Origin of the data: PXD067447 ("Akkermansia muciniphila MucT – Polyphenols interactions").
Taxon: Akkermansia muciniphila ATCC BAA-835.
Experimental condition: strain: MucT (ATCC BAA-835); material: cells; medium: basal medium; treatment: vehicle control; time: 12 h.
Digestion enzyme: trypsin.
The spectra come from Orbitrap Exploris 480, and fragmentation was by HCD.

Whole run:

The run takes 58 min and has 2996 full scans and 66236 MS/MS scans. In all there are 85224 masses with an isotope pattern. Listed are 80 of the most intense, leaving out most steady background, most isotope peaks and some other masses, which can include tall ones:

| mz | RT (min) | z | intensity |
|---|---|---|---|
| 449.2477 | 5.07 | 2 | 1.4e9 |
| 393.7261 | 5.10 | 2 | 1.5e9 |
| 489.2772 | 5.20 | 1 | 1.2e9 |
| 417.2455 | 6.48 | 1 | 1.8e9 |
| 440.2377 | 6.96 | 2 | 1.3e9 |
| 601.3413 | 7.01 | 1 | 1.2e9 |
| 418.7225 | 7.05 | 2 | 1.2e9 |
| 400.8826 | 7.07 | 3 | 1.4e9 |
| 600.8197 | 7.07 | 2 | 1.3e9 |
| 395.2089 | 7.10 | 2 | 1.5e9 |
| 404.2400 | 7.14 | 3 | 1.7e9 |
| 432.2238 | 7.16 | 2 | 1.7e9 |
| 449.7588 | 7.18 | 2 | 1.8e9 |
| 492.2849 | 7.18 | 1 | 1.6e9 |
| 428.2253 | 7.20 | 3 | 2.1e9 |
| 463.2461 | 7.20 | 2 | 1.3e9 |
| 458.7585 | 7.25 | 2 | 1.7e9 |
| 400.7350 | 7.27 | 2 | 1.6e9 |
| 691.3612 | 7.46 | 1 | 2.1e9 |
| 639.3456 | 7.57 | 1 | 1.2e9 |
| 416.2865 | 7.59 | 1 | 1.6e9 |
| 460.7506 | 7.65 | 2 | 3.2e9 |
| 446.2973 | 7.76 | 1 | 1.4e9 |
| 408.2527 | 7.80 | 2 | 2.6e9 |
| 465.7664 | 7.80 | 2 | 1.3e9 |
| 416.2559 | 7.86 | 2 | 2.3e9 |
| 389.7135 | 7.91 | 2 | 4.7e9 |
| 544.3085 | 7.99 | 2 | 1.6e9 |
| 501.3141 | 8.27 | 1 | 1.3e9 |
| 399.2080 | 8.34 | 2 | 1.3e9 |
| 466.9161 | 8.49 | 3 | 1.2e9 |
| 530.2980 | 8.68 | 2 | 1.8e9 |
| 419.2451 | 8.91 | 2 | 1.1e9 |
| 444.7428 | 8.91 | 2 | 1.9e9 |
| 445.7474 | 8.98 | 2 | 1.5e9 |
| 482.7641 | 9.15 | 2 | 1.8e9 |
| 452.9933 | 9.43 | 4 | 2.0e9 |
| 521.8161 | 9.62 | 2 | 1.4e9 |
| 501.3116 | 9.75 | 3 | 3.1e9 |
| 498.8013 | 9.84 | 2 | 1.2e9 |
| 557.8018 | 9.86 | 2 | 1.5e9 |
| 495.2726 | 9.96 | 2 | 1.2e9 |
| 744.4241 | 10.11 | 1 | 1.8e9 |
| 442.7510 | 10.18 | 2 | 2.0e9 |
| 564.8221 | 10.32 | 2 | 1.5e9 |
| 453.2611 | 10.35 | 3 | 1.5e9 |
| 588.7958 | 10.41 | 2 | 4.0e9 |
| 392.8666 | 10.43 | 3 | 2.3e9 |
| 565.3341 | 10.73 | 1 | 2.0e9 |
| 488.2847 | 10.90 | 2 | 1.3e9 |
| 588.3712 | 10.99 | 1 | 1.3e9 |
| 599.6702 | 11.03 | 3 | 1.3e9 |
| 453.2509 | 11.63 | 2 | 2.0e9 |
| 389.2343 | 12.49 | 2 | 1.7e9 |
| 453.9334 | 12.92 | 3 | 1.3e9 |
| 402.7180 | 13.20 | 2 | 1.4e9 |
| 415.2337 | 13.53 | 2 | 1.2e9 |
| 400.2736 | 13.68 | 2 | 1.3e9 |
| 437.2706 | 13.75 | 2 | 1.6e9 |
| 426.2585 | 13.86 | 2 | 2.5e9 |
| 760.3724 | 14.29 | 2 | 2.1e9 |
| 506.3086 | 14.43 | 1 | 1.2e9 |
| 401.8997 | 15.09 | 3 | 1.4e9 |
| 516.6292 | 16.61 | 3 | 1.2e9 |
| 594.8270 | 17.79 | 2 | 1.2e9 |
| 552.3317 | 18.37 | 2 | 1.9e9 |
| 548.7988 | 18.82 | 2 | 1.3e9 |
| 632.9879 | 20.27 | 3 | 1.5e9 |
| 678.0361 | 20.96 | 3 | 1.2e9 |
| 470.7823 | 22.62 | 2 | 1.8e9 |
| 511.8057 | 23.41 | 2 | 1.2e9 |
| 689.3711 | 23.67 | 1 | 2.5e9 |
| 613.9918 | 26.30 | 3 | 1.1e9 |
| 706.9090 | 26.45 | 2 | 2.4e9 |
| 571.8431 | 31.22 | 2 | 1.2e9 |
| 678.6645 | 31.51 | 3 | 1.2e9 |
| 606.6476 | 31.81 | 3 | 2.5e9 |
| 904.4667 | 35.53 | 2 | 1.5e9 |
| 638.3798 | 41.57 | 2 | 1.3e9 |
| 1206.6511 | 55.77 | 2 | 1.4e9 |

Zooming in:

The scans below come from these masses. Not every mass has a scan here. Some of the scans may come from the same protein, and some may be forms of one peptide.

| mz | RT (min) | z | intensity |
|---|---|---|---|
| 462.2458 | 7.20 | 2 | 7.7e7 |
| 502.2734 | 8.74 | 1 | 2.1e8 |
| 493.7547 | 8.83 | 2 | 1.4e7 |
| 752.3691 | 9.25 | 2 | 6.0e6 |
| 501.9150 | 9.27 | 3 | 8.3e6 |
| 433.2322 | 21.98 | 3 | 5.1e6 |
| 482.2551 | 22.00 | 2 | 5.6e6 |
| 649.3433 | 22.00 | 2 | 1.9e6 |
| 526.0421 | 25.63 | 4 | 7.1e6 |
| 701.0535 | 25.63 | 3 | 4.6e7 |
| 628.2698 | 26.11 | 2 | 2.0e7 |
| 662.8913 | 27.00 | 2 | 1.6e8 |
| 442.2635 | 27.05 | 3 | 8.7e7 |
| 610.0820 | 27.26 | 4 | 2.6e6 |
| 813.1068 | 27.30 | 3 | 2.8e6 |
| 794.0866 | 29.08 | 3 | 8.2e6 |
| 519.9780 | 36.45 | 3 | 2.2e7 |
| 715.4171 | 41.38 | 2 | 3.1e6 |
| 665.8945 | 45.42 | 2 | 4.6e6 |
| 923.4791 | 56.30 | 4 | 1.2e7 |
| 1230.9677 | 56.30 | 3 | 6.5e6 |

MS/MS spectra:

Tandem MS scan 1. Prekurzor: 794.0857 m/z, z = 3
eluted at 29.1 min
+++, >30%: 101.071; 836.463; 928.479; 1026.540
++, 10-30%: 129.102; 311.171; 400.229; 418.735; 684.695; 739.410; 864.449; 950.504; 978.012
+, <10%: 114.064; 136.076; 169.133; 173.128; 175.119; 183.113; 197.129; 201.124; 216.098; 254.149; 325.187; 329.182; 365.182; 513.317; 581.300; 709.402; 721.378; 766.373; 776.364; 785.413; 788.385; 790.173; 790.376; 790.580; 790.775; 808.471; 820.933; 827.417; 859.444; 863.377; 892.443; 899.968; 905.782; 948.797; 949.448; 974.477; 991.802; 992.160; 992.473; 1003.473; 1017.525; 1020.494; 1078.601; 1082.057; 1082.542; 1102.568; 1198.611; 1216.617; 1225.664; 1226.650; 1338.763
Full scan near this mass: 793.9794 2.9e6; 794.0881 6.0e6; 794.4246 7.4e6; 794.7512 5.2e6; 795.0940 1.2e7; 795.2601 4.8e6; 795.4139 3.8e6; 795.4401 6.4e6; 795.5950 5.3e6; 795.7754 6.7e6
First choice: LSQPVGASAGC[Propionamide]IFKNPPEIPAGR (confidence 70%)
Protein: Multifunctional fusion protein (murB, B2UPW2), if the peptide is right
Ion assignments:
m/z 175.119: y(1)
m/z 400.229: y(4)
m/z 513.317: y(5)
m/z 739.410: y(7)
m/z 836.463: y(8)
m/z 418.735: y(8)^2+
m/z 950.504: y(9)
m/z 1078.601: y(10)
m/z 1225.664: y(11)
m/z 1338.763: y(12)
m/z 785.413: y(14)^2+
m/z 820.933: y(15)^2+
m/z 864.449: y(16)^2+
m/z 899.968: y(17)^2+
m/z 928.479: y(18)^2+
m/z 978.012: y(19)^2+
m/z 1026.540: y(20)^2+
m/z 684.695: y(20)^3+
m/z 201.124: b(2)
m/z 329.182: b(3)
m/z 1017.525: y(20)-18^2+
m/z 1082.057: y(21)-17^2+
m/z 183.113: b(2)-18
m/z 311.171: b(3)-18
m/z 173.128: a(2)
m/z 169.133: internal PV-28
m/z 197.129: internal PV
m/z 216.098: internal SQ
m/z 254.149: internal PVG
m/z 325.187: internal QPV
m/z 101.071: immonium Q

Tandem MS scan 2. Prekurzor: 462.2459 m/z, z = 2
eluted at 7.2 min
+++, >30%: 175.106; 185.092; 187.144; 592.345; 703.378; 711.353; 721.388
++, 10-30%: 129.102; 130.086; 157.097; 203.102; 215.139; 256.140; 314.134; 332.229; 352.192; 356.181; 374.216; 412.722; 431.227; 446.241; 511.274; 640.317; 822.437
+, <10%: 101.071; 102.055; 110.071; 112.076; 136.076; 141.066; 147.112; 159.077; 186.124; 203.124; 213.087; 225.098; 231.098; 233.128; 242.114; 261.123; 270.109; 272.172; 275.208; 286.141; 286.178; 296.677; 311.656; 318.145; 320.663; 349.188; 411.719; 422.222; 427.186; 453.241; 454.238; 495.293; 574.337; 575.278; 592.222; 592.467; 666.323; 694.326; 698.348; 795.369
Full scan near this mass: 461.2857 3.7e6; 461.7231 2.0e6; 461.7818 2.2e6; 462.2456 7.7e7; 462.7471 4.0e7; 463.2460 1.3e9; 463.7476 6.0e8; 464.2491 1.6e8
First choice: TTEPYGKK (confidence 99%)
Protein: assimilatory sulfite reductase (NADPH) (Amuc_0631, B2UPJ1)
Ion assignments:
m/z 147.112: y(1)
m/z 275.208: y(2)
m/z 332.229: y(3)
m/z 495.293: y(4)
m/z 592.345: y(5)
m/z 296.677: y(5)^2+
m/z 721.388: y(6)
m/z 822.437: y(7)
m/z 411.719: y(7)^2+
m/z 203.102: b(2)
m/z 129.102: y(1)-18
m/z 130.086: y(1)-17
m/z 703.378: y(6)-18
m/z 352.192: y(6)-18^2+
m/z 185.092: b(2)-18
m/z 314.134: b(3)-18
m/z 175.106: a(2)
m/z 453.241: p-18^2+
m/z 186.124: internal GK
m/z 213.087: internal TE-18
m/z 231.098: internal TE
m/z 233.128: internal PY-28
m/z 261.123: internal PY
m/z 318.145: internal PYG
m/z 349.188: internal YGK
m/z 446.241: internal PYGK
m/z 102.055: immonium E
m/z 136.076: immonium Y

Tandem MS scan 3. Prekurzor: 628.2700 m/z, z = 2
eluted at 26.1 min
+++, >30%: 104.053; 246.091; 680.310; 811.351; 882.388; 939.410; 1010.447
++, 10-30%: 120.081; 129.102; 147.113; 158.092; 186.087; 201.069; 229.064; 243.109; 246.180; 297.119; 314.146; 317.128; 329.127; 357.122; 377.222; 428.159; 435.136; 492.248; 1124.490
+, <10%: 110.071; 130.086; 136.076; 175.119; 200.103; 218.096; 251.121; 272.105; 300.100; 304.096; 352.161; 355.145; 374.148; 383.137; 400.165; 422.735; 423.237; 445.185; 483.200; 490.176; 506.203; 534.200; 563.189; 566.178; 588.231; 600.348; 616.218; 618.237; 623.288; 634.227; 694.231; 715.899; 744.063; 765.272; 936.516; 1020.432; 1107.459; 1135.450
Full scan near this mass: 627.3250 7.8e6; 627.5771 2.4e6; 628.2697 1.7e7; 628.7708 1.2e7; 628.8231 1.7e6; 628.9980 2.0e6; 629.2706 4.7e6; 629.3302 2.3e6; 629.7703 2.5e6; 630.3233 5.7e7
First choice: MNAGAMGMDMVK (confidence 99%)
Protein: Multifunctional fusion protein (murB, B2UPW2)
Ion assignments:
m/z 147.113: y(1)
m/z 246.180: y(2)
m/z 377.222: y(3)
m/z 492.248: y(4)
m/z 623.288: y(5)
m/z 680.310: y(6)
m/z 811.351: y(7)
m/z 882.388: y(8)
m/z 939.410: y(9)
m/z 1010.447: y(10)
m/z 1124.490: y(11)
m/z 246.091: b(2)
m/z 317.128: b(3)
m/z 374.148: b(4)
m/z 445.185: b(5)
m/z 129.102: y(1)-18
m/z 130.086: y(1)-17
m/z 1107.459: y(11)-17
m/z 229.064: b(2)-17
m/z 300.100: b(3)-17
m/z 357.122: b(4)-17
m/z 428.159: b(5)-17
m/z 616.218: b(7)-17
m/z 218.096: a(2)
m/z 158.092: internal NA-28
m/z 186.087: internal NA
m/z 200.103: internal AGA
m/z 243.109: internal NAG
m/z 304.096: internal GMD
m/z 314.146: internal NAGA
m/z 435.136: internal MGMD
m/z 104.053: immonium M

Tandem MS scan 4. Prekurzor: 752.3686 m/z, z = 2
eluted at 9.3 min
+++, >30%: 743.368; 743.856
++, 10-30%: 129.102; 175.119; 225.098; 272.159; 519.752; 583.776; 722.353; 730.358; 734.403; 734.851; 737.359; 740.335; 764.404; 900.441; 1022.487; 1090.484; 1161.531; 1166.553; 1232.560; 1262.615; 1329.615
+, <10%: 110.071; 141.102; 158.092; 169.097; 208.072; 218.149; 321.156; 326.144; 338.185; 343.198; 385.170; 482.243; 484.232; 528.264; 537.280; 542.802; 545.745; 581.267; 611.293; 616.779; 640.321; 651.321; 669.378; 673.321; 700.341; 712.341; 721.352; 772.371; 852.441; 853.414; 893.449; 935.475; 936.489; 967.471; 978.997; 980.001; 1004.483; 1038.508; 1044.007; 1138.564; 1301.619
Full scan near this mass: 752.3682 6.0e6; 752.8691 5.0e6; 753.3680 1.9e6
First choice: SHTREELNAQYR (confidence 99%)
Protein: Multifunctional fusion protein (murB, B2UPW2)
Ion assignments:
m/z 175.119: y(1)
m/z 338.185: y(2)
m/z 537.280: y(4)
m/z 651.321: y(5)
m/z 764.404: y(6)
m/z 893.449: y(7)
m/z 1022.487: y(8)
m/z 640.321: y(10)^2+
m/z 225.098: b(2)
m/z 326.144: b(3)
m/z 482.243: b(4)
m/z 611.293: b(5)
m/z 740.335: b(6)
m/z 853.414: b(7)
m/z 967.471: b(8)
m/z 484.232: b(8)^2+
m/z 1038.508: b(9)
m/z 519.752: b(9)^2+
m/z 1166.553: b(10)
m/z 583.776: b(10)^2+
m/z 1329.615: b(11)
m/z 158.092: y(1)-17
m/z 321.156: y(2)-17
m/z 1004.483: y(8)-18
m/z 1262.615: y(10)-17
m/z 700.341: y(11)-17^2+
m/z 712.341: a(6)
m/z 1138.564: a(10)
m/z 1301.619: a(11)
m/z 743.368: p-18^2+
m/z 743.856: p-17^2+
m/z 110.071: immonium H

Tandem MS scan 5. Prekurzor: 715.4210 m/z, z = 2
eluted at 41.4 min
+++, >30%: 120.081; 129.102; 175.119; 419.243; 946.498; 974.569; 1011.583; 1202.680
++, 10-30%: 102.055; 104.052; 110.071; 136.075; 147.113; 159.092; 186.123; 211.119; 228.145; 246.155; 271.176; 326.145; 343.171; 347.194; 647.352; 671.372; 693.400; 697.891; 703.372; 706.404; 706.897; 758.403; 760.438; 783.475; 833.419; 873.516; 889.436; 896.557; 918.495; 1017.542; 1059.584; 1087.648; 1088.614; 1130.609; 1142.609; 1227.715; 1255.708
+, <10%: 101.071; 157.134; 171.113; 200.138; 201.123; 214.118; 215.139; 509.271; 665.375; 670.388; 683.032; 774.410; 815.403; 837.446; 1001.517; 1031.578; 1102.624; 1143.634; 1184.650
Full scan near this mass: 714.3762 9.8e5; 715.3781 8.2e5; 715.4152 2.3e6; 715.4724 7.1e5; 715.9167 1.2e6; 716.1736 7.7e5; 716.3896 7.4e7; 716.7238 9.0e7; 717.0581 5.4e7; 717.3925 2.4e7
First choice: ARDITILIDMIR (confidence 90%)
Protein: Multifunctional fusion protein (murB, B2UPW2)
Ion assignments:
m/z 175.119: y(1)
m/z 419.243: y(3)
m/z 647.352: y(5)
m/z 760.438: y(6)
m/z 873.516: y(7)
m/z 974.569: y(8)
m/z 1087.648: y(9)
m/z 1202.680: y(10)
m/z 228.145: b(2)
m/z 343.171: b(3)
m/z 670.388: b(6)
m/z 783.475: b(7)
m/z 896.557: b(8)
m/z 1011.583: b(9)
m/z 1255.708: b(11)
m/z 271.176: y(2)-17
m/z 211.119: b(2)-17
m/z 326.145: b(3)-17
m/z 1227.715: a(11)
m/z 706.404: p-18^2+
m/z 706.897: p-17^2+
m/z 215.139: internal IT
m/z 104.052: immonium M
Further peaks fit a co-eluting peptide: LAERFESLLAKADAWVAEK [z=3] - y(1) 147.113, y(3) 347.194, y(6) 703.372, b(7) 833.419, y(8) 889.436, b(8) 946.498, y(9) 1017.542, b(9) 1059.584

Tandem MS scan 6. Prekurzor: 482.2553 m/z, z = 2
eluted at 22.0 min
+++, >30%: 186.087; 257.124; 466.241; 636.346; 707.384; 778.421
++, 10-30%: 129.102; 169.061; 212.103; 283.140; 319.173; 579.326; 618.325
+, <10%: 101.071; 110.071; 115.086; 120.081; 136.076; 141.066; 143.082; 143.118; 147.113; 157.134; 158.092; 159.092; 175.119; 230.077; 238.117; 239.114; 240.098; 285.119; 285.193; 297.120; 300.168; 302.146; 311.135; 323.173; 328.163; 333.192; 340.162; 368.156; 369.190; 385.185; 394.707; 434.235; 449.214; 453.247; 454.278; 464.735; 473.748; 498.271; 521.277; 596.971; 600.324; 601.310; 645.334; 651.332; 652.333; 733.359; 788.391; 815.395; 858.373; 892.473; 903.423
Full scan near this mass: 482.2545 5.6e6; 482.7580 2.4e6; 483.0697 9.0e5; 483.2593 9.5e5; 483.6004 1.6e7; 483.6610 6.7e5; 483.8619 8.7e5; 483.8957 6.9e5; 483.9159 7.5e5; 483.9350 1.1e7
First choice: ANAAGLFGSR (confidence 99%)
Protein: LPS biosynthesis protein-like protein (Amuc_1750, B2UML2)
Ion assignments:
m/z 175.119: y(1)
m/z 319.173: y(3)
m/z 466.241: y(4)
m/z 579.326: y(5)
m/z 636.346: y(6)
m/z 707.384: y(7)
m/z 778.421: y(8)
m/z 186.087: b(2)
m/z 257.124: b(3)
m/z 328.163: b(4)
m/z 385.185: b(5)
m/z 498.271: b(6)
m/z 645.334: b(7)
m/z 302.146: y(3)-17
m/z 449.214: y(4)-17
m/z 169.061: b(2)-17
m/z 239.114: b(3)-18
m/z 240.098: b(3)-17
m/z 311.135: b(4)-17
m/z 368.156: b(5)-17
m/z 158.092: a(2)
m/z 300.168: a(4)
m/z 115.086: internal AA-28
m/z 143.082: internal AA
m/z 120.081: immonium F

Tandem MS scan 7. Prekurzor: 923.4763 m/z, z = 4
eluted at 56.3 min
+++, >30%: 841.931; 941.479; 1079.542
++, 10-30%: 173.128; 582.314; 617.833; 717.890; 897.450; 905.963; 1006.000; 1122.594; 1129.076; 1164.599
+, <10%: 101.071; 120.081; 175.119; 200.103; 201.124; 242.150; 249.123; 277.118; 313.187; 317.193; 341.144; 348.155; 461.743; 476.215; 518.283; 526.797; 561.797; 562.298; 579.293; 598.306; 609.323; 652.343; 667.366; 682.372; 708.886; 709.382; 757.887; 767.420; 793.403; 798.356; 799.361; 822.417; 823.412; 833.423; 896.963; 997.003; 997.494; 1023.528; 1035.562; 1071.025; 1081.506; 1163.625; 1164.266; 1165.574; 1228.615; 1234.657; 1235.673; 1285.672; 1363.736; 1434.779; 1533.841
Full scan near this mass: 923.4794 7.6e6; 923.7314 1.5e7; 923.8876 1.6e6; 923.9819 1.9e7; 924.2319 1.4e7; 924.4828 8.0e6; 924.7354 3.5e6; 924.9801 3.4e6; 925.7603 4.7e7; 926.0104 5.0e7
First choice: SIPDLVHNFVLQAVFEAQPAPAEEMERLLEAAR (confidence 99%)
Protein: Multifunctional fusion protein (murB, B2UPW2)
Ion assignments:
m/z 175.119: y(1)
m/z 317.193: y(3)
m/z 609.323: y(10)^2+
m/z 757.887: y(13)^2+
m/z 793.403: y(14)^2+
m/z 841.931: y(15)^2+
m/z 905.963: y(16)^2+
m/z 941.479: y(17)^2+
m/z 1006.000: y(18)^2+
m/z 1079.542: y(19)^2+
m/z 1129.076: y(20)^2+
m/z 1164.599: y(21)^2+
m/z 1228.615: y(22)^2+
m/z 1164.266: y(31)^3+
m/z 201.124: b(2)
m/z 1023.528: b(9)
m/z 1122.594: b(10)
m/z 561.797: b(10)^2+
m/z 1235.673: b(11)
m/z 1363.736: b(12)
m/z 682.372: b(12)^2+
m/z 1434.779: b(13)
m/z 717.890: b(13)^2+
m/z 1533.841: b(14)
m/z 767.420: b(14)^2+
m/z 833.423: y(15)-17^2+
m/z 897.450: y(16)-17^2+
m/z 997.003: y(18)-18^2+
m/z 997.494: y(18)-17^2+
m/z 1071.025: y(19)-17^2+
m/z 708.886: b(13)-18^2+
m/z 709.382: b(13)-17^2+
m/z 896.963: b(16)-17^2+
m/z 173.128: a(2)
m/z 200.103: internal QA
m/z 242.150: internal LQ
m/z 249.123: internal FE-28
m/z 277.118: internal FE
m/z 313.187: internal LQA
m/z 348.155: internal FEA
m/z 476.215: internal FEAQ
m/z 562.298: internal PDLVH
m/z 101.071: immonium Q
m/z 120.081: immonium F

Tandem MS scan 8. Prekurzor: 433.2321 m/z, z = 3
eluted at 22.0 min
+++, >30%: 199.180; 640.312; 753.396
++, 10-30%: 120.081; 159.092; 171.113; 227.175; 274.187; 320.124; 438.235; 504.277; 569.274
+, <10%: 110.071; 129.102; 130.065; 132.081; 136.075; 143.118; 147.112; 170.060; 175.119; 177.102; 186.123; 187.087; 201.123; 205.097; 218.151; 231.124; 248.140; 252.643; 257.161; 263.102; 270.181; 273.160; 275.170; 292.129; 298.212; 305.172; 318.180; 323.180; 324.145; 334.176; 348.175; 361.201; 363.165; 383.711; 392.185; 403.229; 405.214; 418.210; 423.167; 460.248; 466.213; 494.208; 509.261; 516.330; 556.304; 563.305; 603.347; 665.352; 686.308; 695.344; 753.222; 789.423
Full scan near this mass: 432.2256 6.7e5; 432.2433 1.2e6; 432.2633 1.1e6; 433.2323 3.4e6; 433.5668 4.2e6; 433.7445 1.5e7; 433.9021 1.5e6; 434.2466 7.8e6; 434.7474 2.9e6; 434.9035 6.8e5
First choice: GKHWWVTEVR (confidence 99%)
Protein: LPS biosynthesis protein-like protein (Amuc_1750, B2UML2)
Ion assignments:
m/z 175.119: y(1)
m/z 274.187: y(2)
m/z 403.229: y(3)
m/z 504.277: y(4)
m/z 252.643: y(4)^2+
m/z 603.347: y(5)
m/z 789.423: y(6)
m/z 186.123: b(2)
m/z 323.180: b(3)
m/z 509.261: b(4)
m/z 695.344: b(5)
m/z 348.175: b(5)^2+
m/z 257.161: y(2)-17
m/z 305.172: b(3)-18
m/z 110.071: immonium H
m/z 159.092: immonium W
Further peaks fit a co-eluting peptide: LLAMYGAK [z=2] - y(1) 147.112, y(2) 218.151, b(2) 227.175, y(3) 275.170, b(3) 298.212, y(4) 438.235, y(5) 569.274, y(6) 640.312, y(7) 753.396

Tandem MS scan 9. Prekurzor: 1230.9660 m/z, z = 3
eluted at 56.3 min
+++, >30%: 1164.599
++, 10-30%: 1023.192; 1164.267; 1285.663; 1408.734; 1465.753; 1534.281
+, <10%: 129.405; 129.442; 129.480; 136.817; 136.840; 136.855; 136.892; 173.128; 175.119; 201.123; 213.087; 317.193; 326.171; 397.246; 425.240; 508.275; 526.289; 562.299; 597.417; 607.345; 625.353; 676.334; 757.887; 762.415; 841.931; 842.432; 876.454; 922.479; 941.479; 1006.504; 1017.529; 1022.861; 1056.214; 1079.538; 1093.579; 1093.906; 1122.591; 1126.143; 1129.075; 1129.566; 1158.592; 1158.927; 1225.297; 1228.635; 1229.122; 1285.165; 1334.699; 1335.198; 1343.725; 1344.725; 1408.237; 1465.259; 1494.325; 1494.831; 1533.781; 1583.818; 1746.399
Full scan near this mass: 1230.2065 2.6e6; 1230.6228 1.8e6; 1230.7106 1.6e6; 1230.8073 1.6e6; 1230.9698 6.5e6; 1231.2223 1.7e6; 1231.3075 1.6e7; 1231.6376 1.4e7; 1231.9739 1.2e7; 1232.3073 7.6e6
The same neutral mass as scan 7, in a different charge state and at about the same time. Recurring here: scan 7's y(13)^2+, y(15)^2+, y(17)^2+, y(19)^2+, y(20)^2+, y(21)^2+, y(22)^2+ and y(31)^3+.
First choice: SIPDLVHNFVLQAVFEAQPAPAEEMERLLEAAR (confidence 99%)
Protein: Multifunctional fusion protein (murB, B2UPW2)
Ion assignments:
m/z 175.119: y(1)
m/z 317.193: y(3)
m/z 757.887: y(13)^2+
m/z 841.931: y(15)^2+
m/z 941.479: y(17)^2+
m/z 1079.538: y(19)^2+
m/z 1129.075: y(20)^2+
m/z 1164.599: y(21)^2+
m/z 1228.635: y(22)^2+
m/z 1285.165: y(23)^2+
m/z 1334.699: y(24)^2+
m/z 1408.237: y(25)^2+
m/z 1465.259: y(26)^2+
m/z 1533.781: y(27)^2+
m/z 1164.267: y(31)^3+
m/z 201.123: b(2)
m/z 526.289: b(5)
m/z 625.353: b(6)
m/z 762.415: b(7)
m/z 876.454: b(8)
m/z 1122.591: b(10)
m/z 508.275: b(5)-18
m/z 607.345: b(6)-18
m/z 1006.504: b(9)-17
m/z 1229.122: b(23)-17^2+
m/z 173.128: a(2)
m/z 1225.297: p-17^3+
m/z 213.087: internal PD
m/z 326.171: internal IPD
m/z 425.240: internal PDLV
m/z 562.299: internal PDLVH
m/z 842.432: y(15)^2+ 13C
m/z 1285.663: y(23)^2+ 13C
m/z 1335.198: y(24)^2+ 13C
m/z 1408.734: y(25)^2+ 13C
m/z 1465.753: y(26)^2+ 13C

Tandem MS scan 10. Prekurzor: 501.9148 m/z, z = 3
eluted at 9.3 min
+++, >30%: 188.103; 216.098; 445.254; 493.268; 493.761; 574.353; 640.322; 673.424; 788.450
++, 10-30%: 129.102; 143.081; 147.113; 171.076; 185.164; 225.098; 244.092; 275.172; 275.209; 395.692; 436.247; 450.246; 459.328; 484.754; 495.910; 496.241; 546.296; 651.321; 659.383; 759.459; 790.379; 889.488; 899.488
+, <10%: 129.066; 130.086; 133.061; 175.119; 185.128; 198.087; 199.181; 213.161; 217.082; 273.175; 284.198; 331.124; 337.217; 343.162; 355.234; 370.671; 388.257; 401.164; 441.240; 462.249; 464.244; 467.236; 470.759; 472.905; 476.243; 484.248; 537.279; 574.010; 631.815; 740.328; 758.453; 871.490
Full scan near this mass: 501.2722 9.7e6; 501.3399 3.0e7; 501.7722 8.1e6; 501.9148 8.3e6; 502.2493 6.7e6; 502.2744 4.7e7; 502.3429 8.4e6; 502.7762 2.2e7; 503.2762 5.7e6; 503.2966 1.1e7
The same neutral mass as scan 4, in a different charge state and at about the same time. Recurring here: scan 4's b(2), b(6), y(1), y(4), y(5) and y(10)^2+.
First choice: SHTREELNAQYR (confidence 90%)
Protein: Multifunctional fusion protein (murB, B2UPW2)
Ion assignments:
m/z 175.119: y(1)
m/z 537.279: y(4)
m/z 651.321: y(5)
m/z 640.322: y(10)^2+
m/z 472.905: y(11)^3+
m/z 225.098: b(2)
m/z 740.328: b(6)
m/z 370.671: b(6)^2+
m/z 631.815: y(10)-17^2+
m/z 464.244: b(4)-18
m/z 495.910: p-18^3+
m/z 496.241: p-17^3+

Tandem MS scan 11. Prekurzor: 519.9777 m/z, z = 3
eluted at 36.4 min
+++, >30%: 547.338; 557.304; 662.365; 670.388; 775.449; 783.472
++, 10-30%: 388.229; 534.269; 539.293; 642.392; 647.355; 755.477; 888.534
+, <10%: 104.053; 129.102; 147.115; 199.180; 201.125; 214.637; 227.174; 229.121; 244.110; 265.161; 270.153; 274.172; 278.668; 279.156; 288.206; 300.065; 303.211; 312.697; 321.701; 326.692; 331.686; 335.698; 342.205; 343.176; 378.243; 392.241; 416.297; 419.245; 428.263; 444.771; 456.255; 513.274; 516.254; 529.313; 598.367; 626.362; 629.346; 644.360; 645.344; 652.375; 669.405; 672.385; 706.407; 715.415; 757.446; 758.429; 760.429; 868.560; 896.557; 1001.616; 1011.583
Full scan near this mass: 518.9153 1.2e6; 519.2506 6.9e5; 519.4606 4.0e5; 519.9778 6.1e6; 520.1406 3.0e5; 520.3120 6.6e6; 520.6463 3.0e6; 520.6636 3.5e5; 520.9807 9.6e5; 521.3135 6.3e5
Relative to scan 5, this peptide measures about 128.08 Da heavier. Shared peaks include scan 5's b(3), b(6), b(7), b(8) and b(9). Moved by the same mass: scan 5's y(1) to 303.211 (y(2) here), y(3) to 547.338 (y(4) here), y(5) to 775.449 (y(6) here), y(6) to 888.534 (y(7) here), y(7) to 1001.616 (y(8) here).
First choice: ARDITILIDMIRK (confidence 99%)
Protein: Multifunctional fusion protein (murB, B2UPW2)
Ion assignments:
m/z 147.115: y(1)
m/z 303.211: y(2)
m/z 416.297: y(3)
m/z 547.338: y(4)
m/z 274.172: y(4)^2+
m/z 662.365: y(5)
m/z 331.686: y(5)^2+
m/z 775.449: y(6)
m/z 388.229: y(6)^2+
m/z 888.534: y(7)
m/z 444.771: y(7)^2+
m/z 1001.616: y(8)
m/z 343.176: b(3)
m/z 456.255: b(4)
m/z 557.304: b(5)
m/z 279.156: b(5)^2+
m/z 670.388: b(6)
m/z 335.698: b(6)^2+
m/z 783.472: b(7)
m/z 392.241: b(7)^2+
m/z 896.557: b(8)
m/z 1011.583: b(9)
m/z 706.407: b(12)^2+
m/z 129.102: y(1)-18
m/z 644.360: y(5)-18
m/z 645.344: y(5)-17
m/z 757.446: y(6)-18
m/z 758.429: y(6)-17
m/z 539.293: b(5)-18
m/z 270.153: b(5)-18^2+
m/z 652.375: b(6)-18
m/z 326.692: b(6)-18^2+
m/z 428.263: a(4)
m/z 529.313: a(5)
m/z 642.392: a(6)
m/z 755.477: a(7)
m/z 868.560: a(8)
m/z 199.180: internal IL-28
m/z 227.174: internal IL
m/z 104.053: immonium M

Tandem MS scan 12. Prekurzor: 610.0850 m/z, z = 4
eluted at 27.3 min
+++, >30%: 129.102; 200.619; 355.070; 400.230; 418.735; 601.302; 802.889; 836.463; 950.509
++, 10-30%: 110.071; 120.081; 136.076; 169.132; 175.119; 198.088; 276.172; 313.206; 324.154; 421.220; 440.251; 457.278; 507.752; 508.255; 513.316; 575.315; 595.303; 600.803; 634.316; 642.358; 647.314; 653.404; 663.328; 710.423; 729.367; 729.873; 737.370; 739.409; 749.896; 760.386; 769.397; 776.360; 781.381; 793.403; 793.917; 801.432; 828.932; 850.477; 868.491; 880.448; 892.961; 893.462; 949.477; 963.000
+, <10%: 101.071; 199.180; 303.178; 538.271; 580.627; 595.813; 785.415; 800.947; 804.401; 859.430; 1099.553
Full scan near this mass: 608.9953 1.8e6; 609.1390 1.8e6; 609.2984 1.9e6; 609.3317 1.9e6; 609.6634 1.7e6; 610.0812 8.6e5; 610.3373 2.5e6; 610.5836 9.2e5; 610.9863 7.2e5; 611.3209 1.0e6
First choice: KLSQPVGASAGCIFKNPPEIPAGR (confidence 90%)
Protein: Multifunctional fusion protein (murB, B2UPW2)
Ion assignments:
m/z 175.119: y(1)
m/z 303.178: y(3)
m/z 400.230: y(4)
m/z 200.619: y(4)^2+
m/z 513.316: y(5)
m/z 642.358: y(6)
m/z 739.409: y(7)
m/z 836.463: y(8)
m/z 418.735: y(8)^2+
m/z 950.509: y(9)
m/z 749.896: y(14)^2+
m/z 785.415: y(15)^2+
m/z 828.932: y(16)^2+
m/z 892.961: y(18)^2+
m/z 457.278: b(4)
m/z 653.404: b(6)
m/z 710.423: b(7)
m/z 868.491: b(9)
m/z 1099.553: b(12)
m/z 801.432: b(16)^2+
m/z 963.000: b(19)^2+
m/z 440.251: b(4)-17
m/z 850.477: b(9)-18
m/z 276.172: internal FK
m/z 324.154: internal PPE
m/z 101.071: immonium Q
m/z 120.081: immonium F
m/z 893.462: y(18)^2+ 13C

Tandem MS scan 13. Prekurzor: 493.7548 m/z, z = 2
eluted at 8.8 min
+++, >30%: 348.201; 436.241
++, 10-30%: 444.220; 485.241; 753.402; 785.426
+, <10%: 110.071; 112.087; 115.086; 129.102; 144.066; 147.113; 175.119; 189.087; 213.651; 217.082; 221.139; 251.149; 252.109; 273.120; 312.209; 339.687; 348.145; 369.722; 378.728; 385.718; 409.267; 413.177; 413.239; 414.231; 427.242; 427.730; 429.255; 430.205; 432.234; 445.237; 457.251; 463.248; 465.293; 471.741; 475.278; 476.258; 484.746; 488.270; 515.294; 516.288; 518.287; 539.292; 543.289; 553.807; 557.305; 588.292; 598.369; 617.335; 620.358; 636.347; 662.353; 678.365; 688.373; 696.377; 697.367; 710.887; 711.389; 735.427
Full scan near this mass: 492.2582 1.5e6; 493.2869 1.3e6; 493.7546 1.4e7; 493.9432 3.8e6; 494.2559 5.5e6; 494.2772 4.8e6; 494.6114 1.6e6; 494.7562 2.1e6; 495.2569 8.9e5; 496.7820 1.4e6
First choice: DTGRLPGRD (confidence 99%)
Protein: LPS biosynthesis protein-like protein (Amuc_1750, B2UML2)
Ion assignments:
m/z 444.220: y(4)
m/z 557.305: y(5)
m/z 385.718: y(7)^2+
m/z 436.241: y(8)^2+
m/z 217.082: b(2)
m/z 430.205: b(4)
m/z 543.289: b(5)
m/z 697.367: b(7)
m/z 273.120: y(2)-17
m/z 539.292: y(5)-18
m/z 696.377: y(6)-17
m/z 348.201: y(6)-18^2+
m/z 753.402: y(7)-17
m/z 427.730: y(8)-17^2+
m/z 413.177: b(4)-17
m/z 189.087: a(2)
m/z 515.294: a(5)
m/z 484.746: p-18^2+
m/z 485.241: p-17^2+
m/z 112.087: immonium R-17
Further peaks fit a co-eluting peptide: RLRPGDPATAAQAR [z=3] - y(1) 175.119, y(5) 516.288, y(6) 617.335, y(7) 688.373, y(8) 785.426

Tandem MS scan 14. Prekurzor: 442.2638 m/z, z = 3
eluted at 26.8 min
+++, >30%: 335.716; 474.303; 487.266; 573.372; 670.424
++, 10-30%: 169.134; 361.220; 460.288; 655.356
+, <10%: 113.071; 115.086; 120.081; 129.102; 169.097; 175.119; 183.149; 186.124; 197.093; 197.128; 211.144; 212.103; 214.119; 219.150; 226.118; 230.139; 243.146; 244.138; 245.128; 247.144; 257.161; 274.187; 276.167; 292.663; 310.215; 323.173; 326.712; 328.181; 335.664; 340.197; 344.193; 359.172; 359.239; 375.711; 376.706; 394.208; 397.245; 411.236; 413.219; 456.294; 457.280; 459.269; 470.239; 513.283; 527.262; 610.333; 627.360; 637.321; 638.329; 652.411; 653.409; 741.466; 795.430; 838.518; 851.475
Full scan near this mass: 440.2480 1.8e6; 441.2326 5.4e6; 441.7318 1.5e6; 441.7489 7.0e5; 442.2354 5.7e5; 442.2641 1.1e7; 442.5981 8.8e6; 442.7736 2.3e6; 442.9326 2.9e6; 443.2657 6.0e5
First choice: KNPFPAPVLSVR (confidence 99%)
Protein: assimilatory sulfite reductase (NADPH) (Amuc_0631, B2UPJ1)
Ion assignments:
m/z 175.119: y(1)
m/z 274.187: y(2)
m/z 361.220: y(3)
m/z 474.303: y(4)
m/z 573.372: y(5)
m/z 670.424: y(6)
m/z 335.716: y(6)^2+
m/z 741.466: y(7)
m/z 838.518: y(8)
m/z 243.146: b(2)
m/z 340.197: b(3)
m/z 487.266: b(4)
m/z 244.138: b(4)^2+
m/z 292.663: b(5)^2+
m/z 655.356: b(6)
m/z 328.181: b(6)^2+
m/z 376.706: b(7)^2+
m/z 851.475: b(8)
m/z 257.161: y(2)-17
m/z 344.193: y(3)-17
m/z 456.294: y(4)-18
m/z 457.280: y(4)-17
m/z 652.411: y(6)-18
m/z 326.712: y(6)-18^2+
m/z 226.118: b(2)-17
m/z 113.071: b(2)-18^2+
m/z 323.173: b(3)-17
m/z 470.239: b(4)-17
m/z 638.329: b(6)-17
m/z 459.269: a(4)
m/z 627.360: a(6)
m/z 169.097: internal PA
m/z 169.134: internal PV-28
m/z 197.128: internal PV
m/z 212.103: internal NP
m/z 245.128: internal PF
m/z 310.215: internal PVL
m/z 359.172: internal NPF
m/z 397.245: internal PVLS
m/z 413.219: internal PFPA
m/z 120.081: immonium F

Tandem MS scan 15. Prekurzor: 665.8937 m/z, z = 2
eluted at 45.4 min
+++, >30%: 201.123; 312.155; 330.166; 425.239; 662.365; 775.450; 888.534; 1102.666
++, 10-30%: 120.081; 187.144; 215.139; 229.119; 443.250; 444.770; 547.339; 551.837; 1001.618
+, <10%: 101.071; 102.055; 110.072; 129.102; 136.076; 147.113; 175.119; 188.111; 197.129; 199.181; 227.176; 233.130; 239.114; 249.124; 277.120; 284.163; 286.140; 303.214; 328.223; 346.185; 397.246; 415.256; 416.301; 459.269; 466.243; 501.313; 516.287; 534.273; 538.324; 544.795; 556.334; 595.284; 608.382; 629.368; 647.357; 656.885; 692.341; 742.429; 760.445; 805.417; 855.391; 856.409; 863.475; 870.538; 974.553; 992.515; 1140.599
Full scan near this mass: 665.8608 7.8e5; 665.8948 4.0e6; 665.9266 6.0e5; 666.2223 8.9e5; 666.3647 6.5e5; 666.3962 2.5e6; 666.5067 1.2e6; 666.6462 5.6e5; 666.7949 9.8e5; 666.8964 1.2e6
Compared with scan 11, the neutral mass is about 227.14 Da lighter. Recurring here: scan 11's y(2), y(3), y(4), y(5), y(6), y(7), y(7)^2+ and y(8). Shifted by that mass: scan 11's b(4) to 229.119 (b(2) here), b(5) to 330.166 (b(3) here), b(6) to 443.250 (b(4) here), b(7) to 556.334 (b(5) here).
First choice: DITILIDMIRK (confidence 99%)
Protein: Multifunctional fusion protein (murB, B2UPW2)
Ion assignments:
m/z 147.113: y(1)
m/z 303.214: y(2)
m/z 416.301: y(3)
m/z 547.339: y(4)
m/z 662.365: y(5)
m/z 775.450: y(6)
m/z 888.534: y(7)
m/z 444.770: y(7)^2+
m/z 1001.618: y(8)
m/z 501.313: y(8)^2+
m/z 1102.666: y(9)
m/z 551.837: y(9)^2+
m/z 608.382: y(10)^2+
m/z 229.119: b(2)
m/z 330.166: b(3)
m/z 443.250: b(4)
m/z 556.334: b(5)
m/z 129.102: y(1)-18
m/z 312.155: b(3)-18
m/z 425.239: b(4)-18
m/z 538.324: b(5)-18
m/z 201.123: a(2)
m/z 415.256: a(4)
m/z 656.885: p-18^2+
m/z 187.144: internal IT-28
m/z 197.129: internal IT-18
m/z 199.181: internal IL-28
m/z 215.139: internal IT
m/z 227.176: internal IL
m/z 328.223: internal ITI

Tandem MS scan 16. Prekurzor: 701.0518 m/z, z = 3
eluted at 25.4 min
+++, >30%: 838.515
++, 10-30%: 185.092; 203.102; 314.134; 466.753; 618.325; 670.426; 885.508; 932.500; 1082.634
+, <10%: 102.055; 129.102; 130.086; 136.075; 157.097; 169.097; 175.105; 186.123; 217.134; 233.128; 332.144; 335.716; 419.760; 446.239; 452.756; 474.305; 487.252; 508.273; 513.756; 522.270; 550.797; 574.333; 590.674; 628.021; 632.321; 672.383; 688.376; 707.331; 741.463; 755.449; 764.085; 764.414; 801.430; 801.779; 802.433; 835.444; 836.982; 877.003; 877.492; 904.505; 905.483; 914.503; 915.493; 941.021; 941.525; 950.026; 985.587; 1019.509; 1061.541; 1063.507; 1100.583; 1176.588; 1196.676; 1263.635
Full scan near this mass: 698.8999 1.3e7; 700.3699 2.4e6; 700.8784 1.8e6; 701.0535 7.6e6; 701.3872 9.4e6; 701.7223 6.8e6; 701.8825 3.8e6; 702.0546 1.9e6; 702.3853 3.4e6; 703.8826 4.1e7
Against scan 14, the neutral mass is about 776.36 Da heavier. Recurring here: scan 14's y(4), y(6), y(6)^2+, y(7) and y(8). Shifted by that mass, divided by the ion's charge: scan 14's b(2) to 1019.509 (b(9) here), b(4) to 1263.635 (b(11) here), b(4)^2+ to 632.321 (b(11)^2+ here).
First choice: TTEPYGKKNPFPAPVLSVR (confidence 99%)
Protein: assimilatory sulfite reductase (NADPH) (Amuc_0631, B2UPJ1)
Ion assignments:
m/z 474.305: y(4)
m/z 670.426: y(6)
m/z 335.716: y(6)^2+
m/z 741.463: y(7)
m/z 838.515: y(8)
m/z 419.760: y(8)^2+
m/z 985.587: y(9)
m/z 1082.634: y(10)
m/z 1196.676: y(11)
m/z 755.449: y(14)^2+
m/z 836.982: y(15)^2+
m/z 885.508: y(16)^2+
m/z 590.674: y(16)^3+
m/z 950.026: y(17)^2+
m/z 203.102: b(2)
m/z 332.144: b(3)
m/z 905.483: b(8)
m/z 1019.509: b(9)
m/z 1263.635: b(11)
m/z 632.321: b(11)^2+
m/z 877.003: y(16)-17^2+
m/z 941.021: y(17)-18^2+
m/z 941.525: y(17)-17^2+
m/z 185.092: b(2)-18
m/z 314.134: b(3)-18
m/z 175.105: a(2)
m/z 169.097: internal PA
m/z 186.123: internal GK
m/z 446.239: internal PYGK
m/z 574.333: internal PYGKK
m/z 688.376: internal PYGKKN
m/z 102.055: immonium E
m/z 136.075: immonium Y

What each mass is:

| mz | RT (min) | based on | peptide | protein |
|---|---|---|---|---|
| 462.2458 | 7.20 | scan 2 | TTEPYGKK | assimilatory sulfite reductase (NADPH) (B2UPJ1) |
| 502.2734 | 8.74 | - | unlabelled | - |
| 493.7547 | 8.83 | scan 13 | DTGRLPGRD | LPS biosynthesis protein-like protein (B2UML2) |
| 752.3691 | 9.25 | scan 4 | SHTREELNAQYR | murB |
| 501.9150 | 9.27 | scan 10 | SHTREELNAQYR | murB |
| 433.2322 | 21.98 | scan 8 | GKHWWVTEVR | LPS biosynthesis protein-like protein (B2UML2) |
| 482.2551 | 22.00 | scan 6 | ANAAGLFGSR | LPS biosynthesis protein-like protein (B2UML2) |
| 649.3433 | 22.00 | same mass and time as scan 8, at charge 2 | GKHWWVTEVR | LPS biosynthesis protein-like protein (B2UML2) |
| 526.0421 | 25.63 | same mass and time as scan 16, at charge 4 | TTEPYGKKNPFPAPVLSVR | assimilatory sulfite reductase (NADPH) (B2UPJ1) |
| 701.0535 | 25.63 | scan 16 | TTEPYGKKNPFPAPVLSVR | assimilatory sulfite reductase (NADPH) (B2UPJ1) |
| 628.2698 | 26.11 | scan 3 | MNAGAMGMDMVK | murB |
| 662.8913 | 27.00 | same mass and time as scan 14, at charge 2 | KNPFPAPVLSVR | assimilatory sulfite reductase (NADPH) (B2UPJ1) |
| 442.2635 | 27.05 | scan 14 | KNPFPAPVLSVR | assimilatory sulfite reductase (NADPH) (B2UPJ1) |
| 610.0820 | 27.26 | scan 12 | KLSQPVGASAGCIFKNPPEIPAGR | murB |
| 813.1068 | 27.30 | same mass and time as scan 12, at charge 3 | KLSQPVGASAGCIFKNPPEIPAGR | murB |
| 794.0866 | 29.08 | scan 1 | LSQPVGASAGC[Propionamide]IFKNPPEIPAGR (uncertain) | murB, if the peptide is right |
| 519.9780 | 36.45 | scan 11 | ARDITILIDMIRK | murB |
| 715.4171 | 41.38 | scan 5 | ARDITILIDMIR | murB |
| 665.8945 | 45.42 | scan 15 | DITILIDMIRK | murB |
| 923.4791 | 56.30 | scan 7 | SIPDLVHNFVLQAVFEAQPAPAEEMERLLEAAR | murB |
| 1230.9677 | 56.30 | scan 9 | SIPDLVHNFVLQAVFEAQPAPAEEMERLLEAAR | murB |

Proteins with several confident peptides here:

- Scans 2, 14 and 16: 3 peptides of assimilatory sulfite reductase (NADPH) (Amuc_0631, B2UPJ1). These scans cover residues 2-20 of its 376 residues.
- Scans 3, 4, 5, 7, 9, 10, 11, 12 and 15: 7 peptides of Multifunctional fusion protein (murB, B2UPW2). These scans cover residues 598-609, 625-669, 673-696 and 729-741 of its 765 residues. Scan 1 may belong here too.
- Scans 6, 8 and 13: 3 peptides of LPS biosynthesis protein-like protein (Amuc_1750, B2UML2). These scans cover residues 18-27, 148-157 and 330-338 of its 338 residues.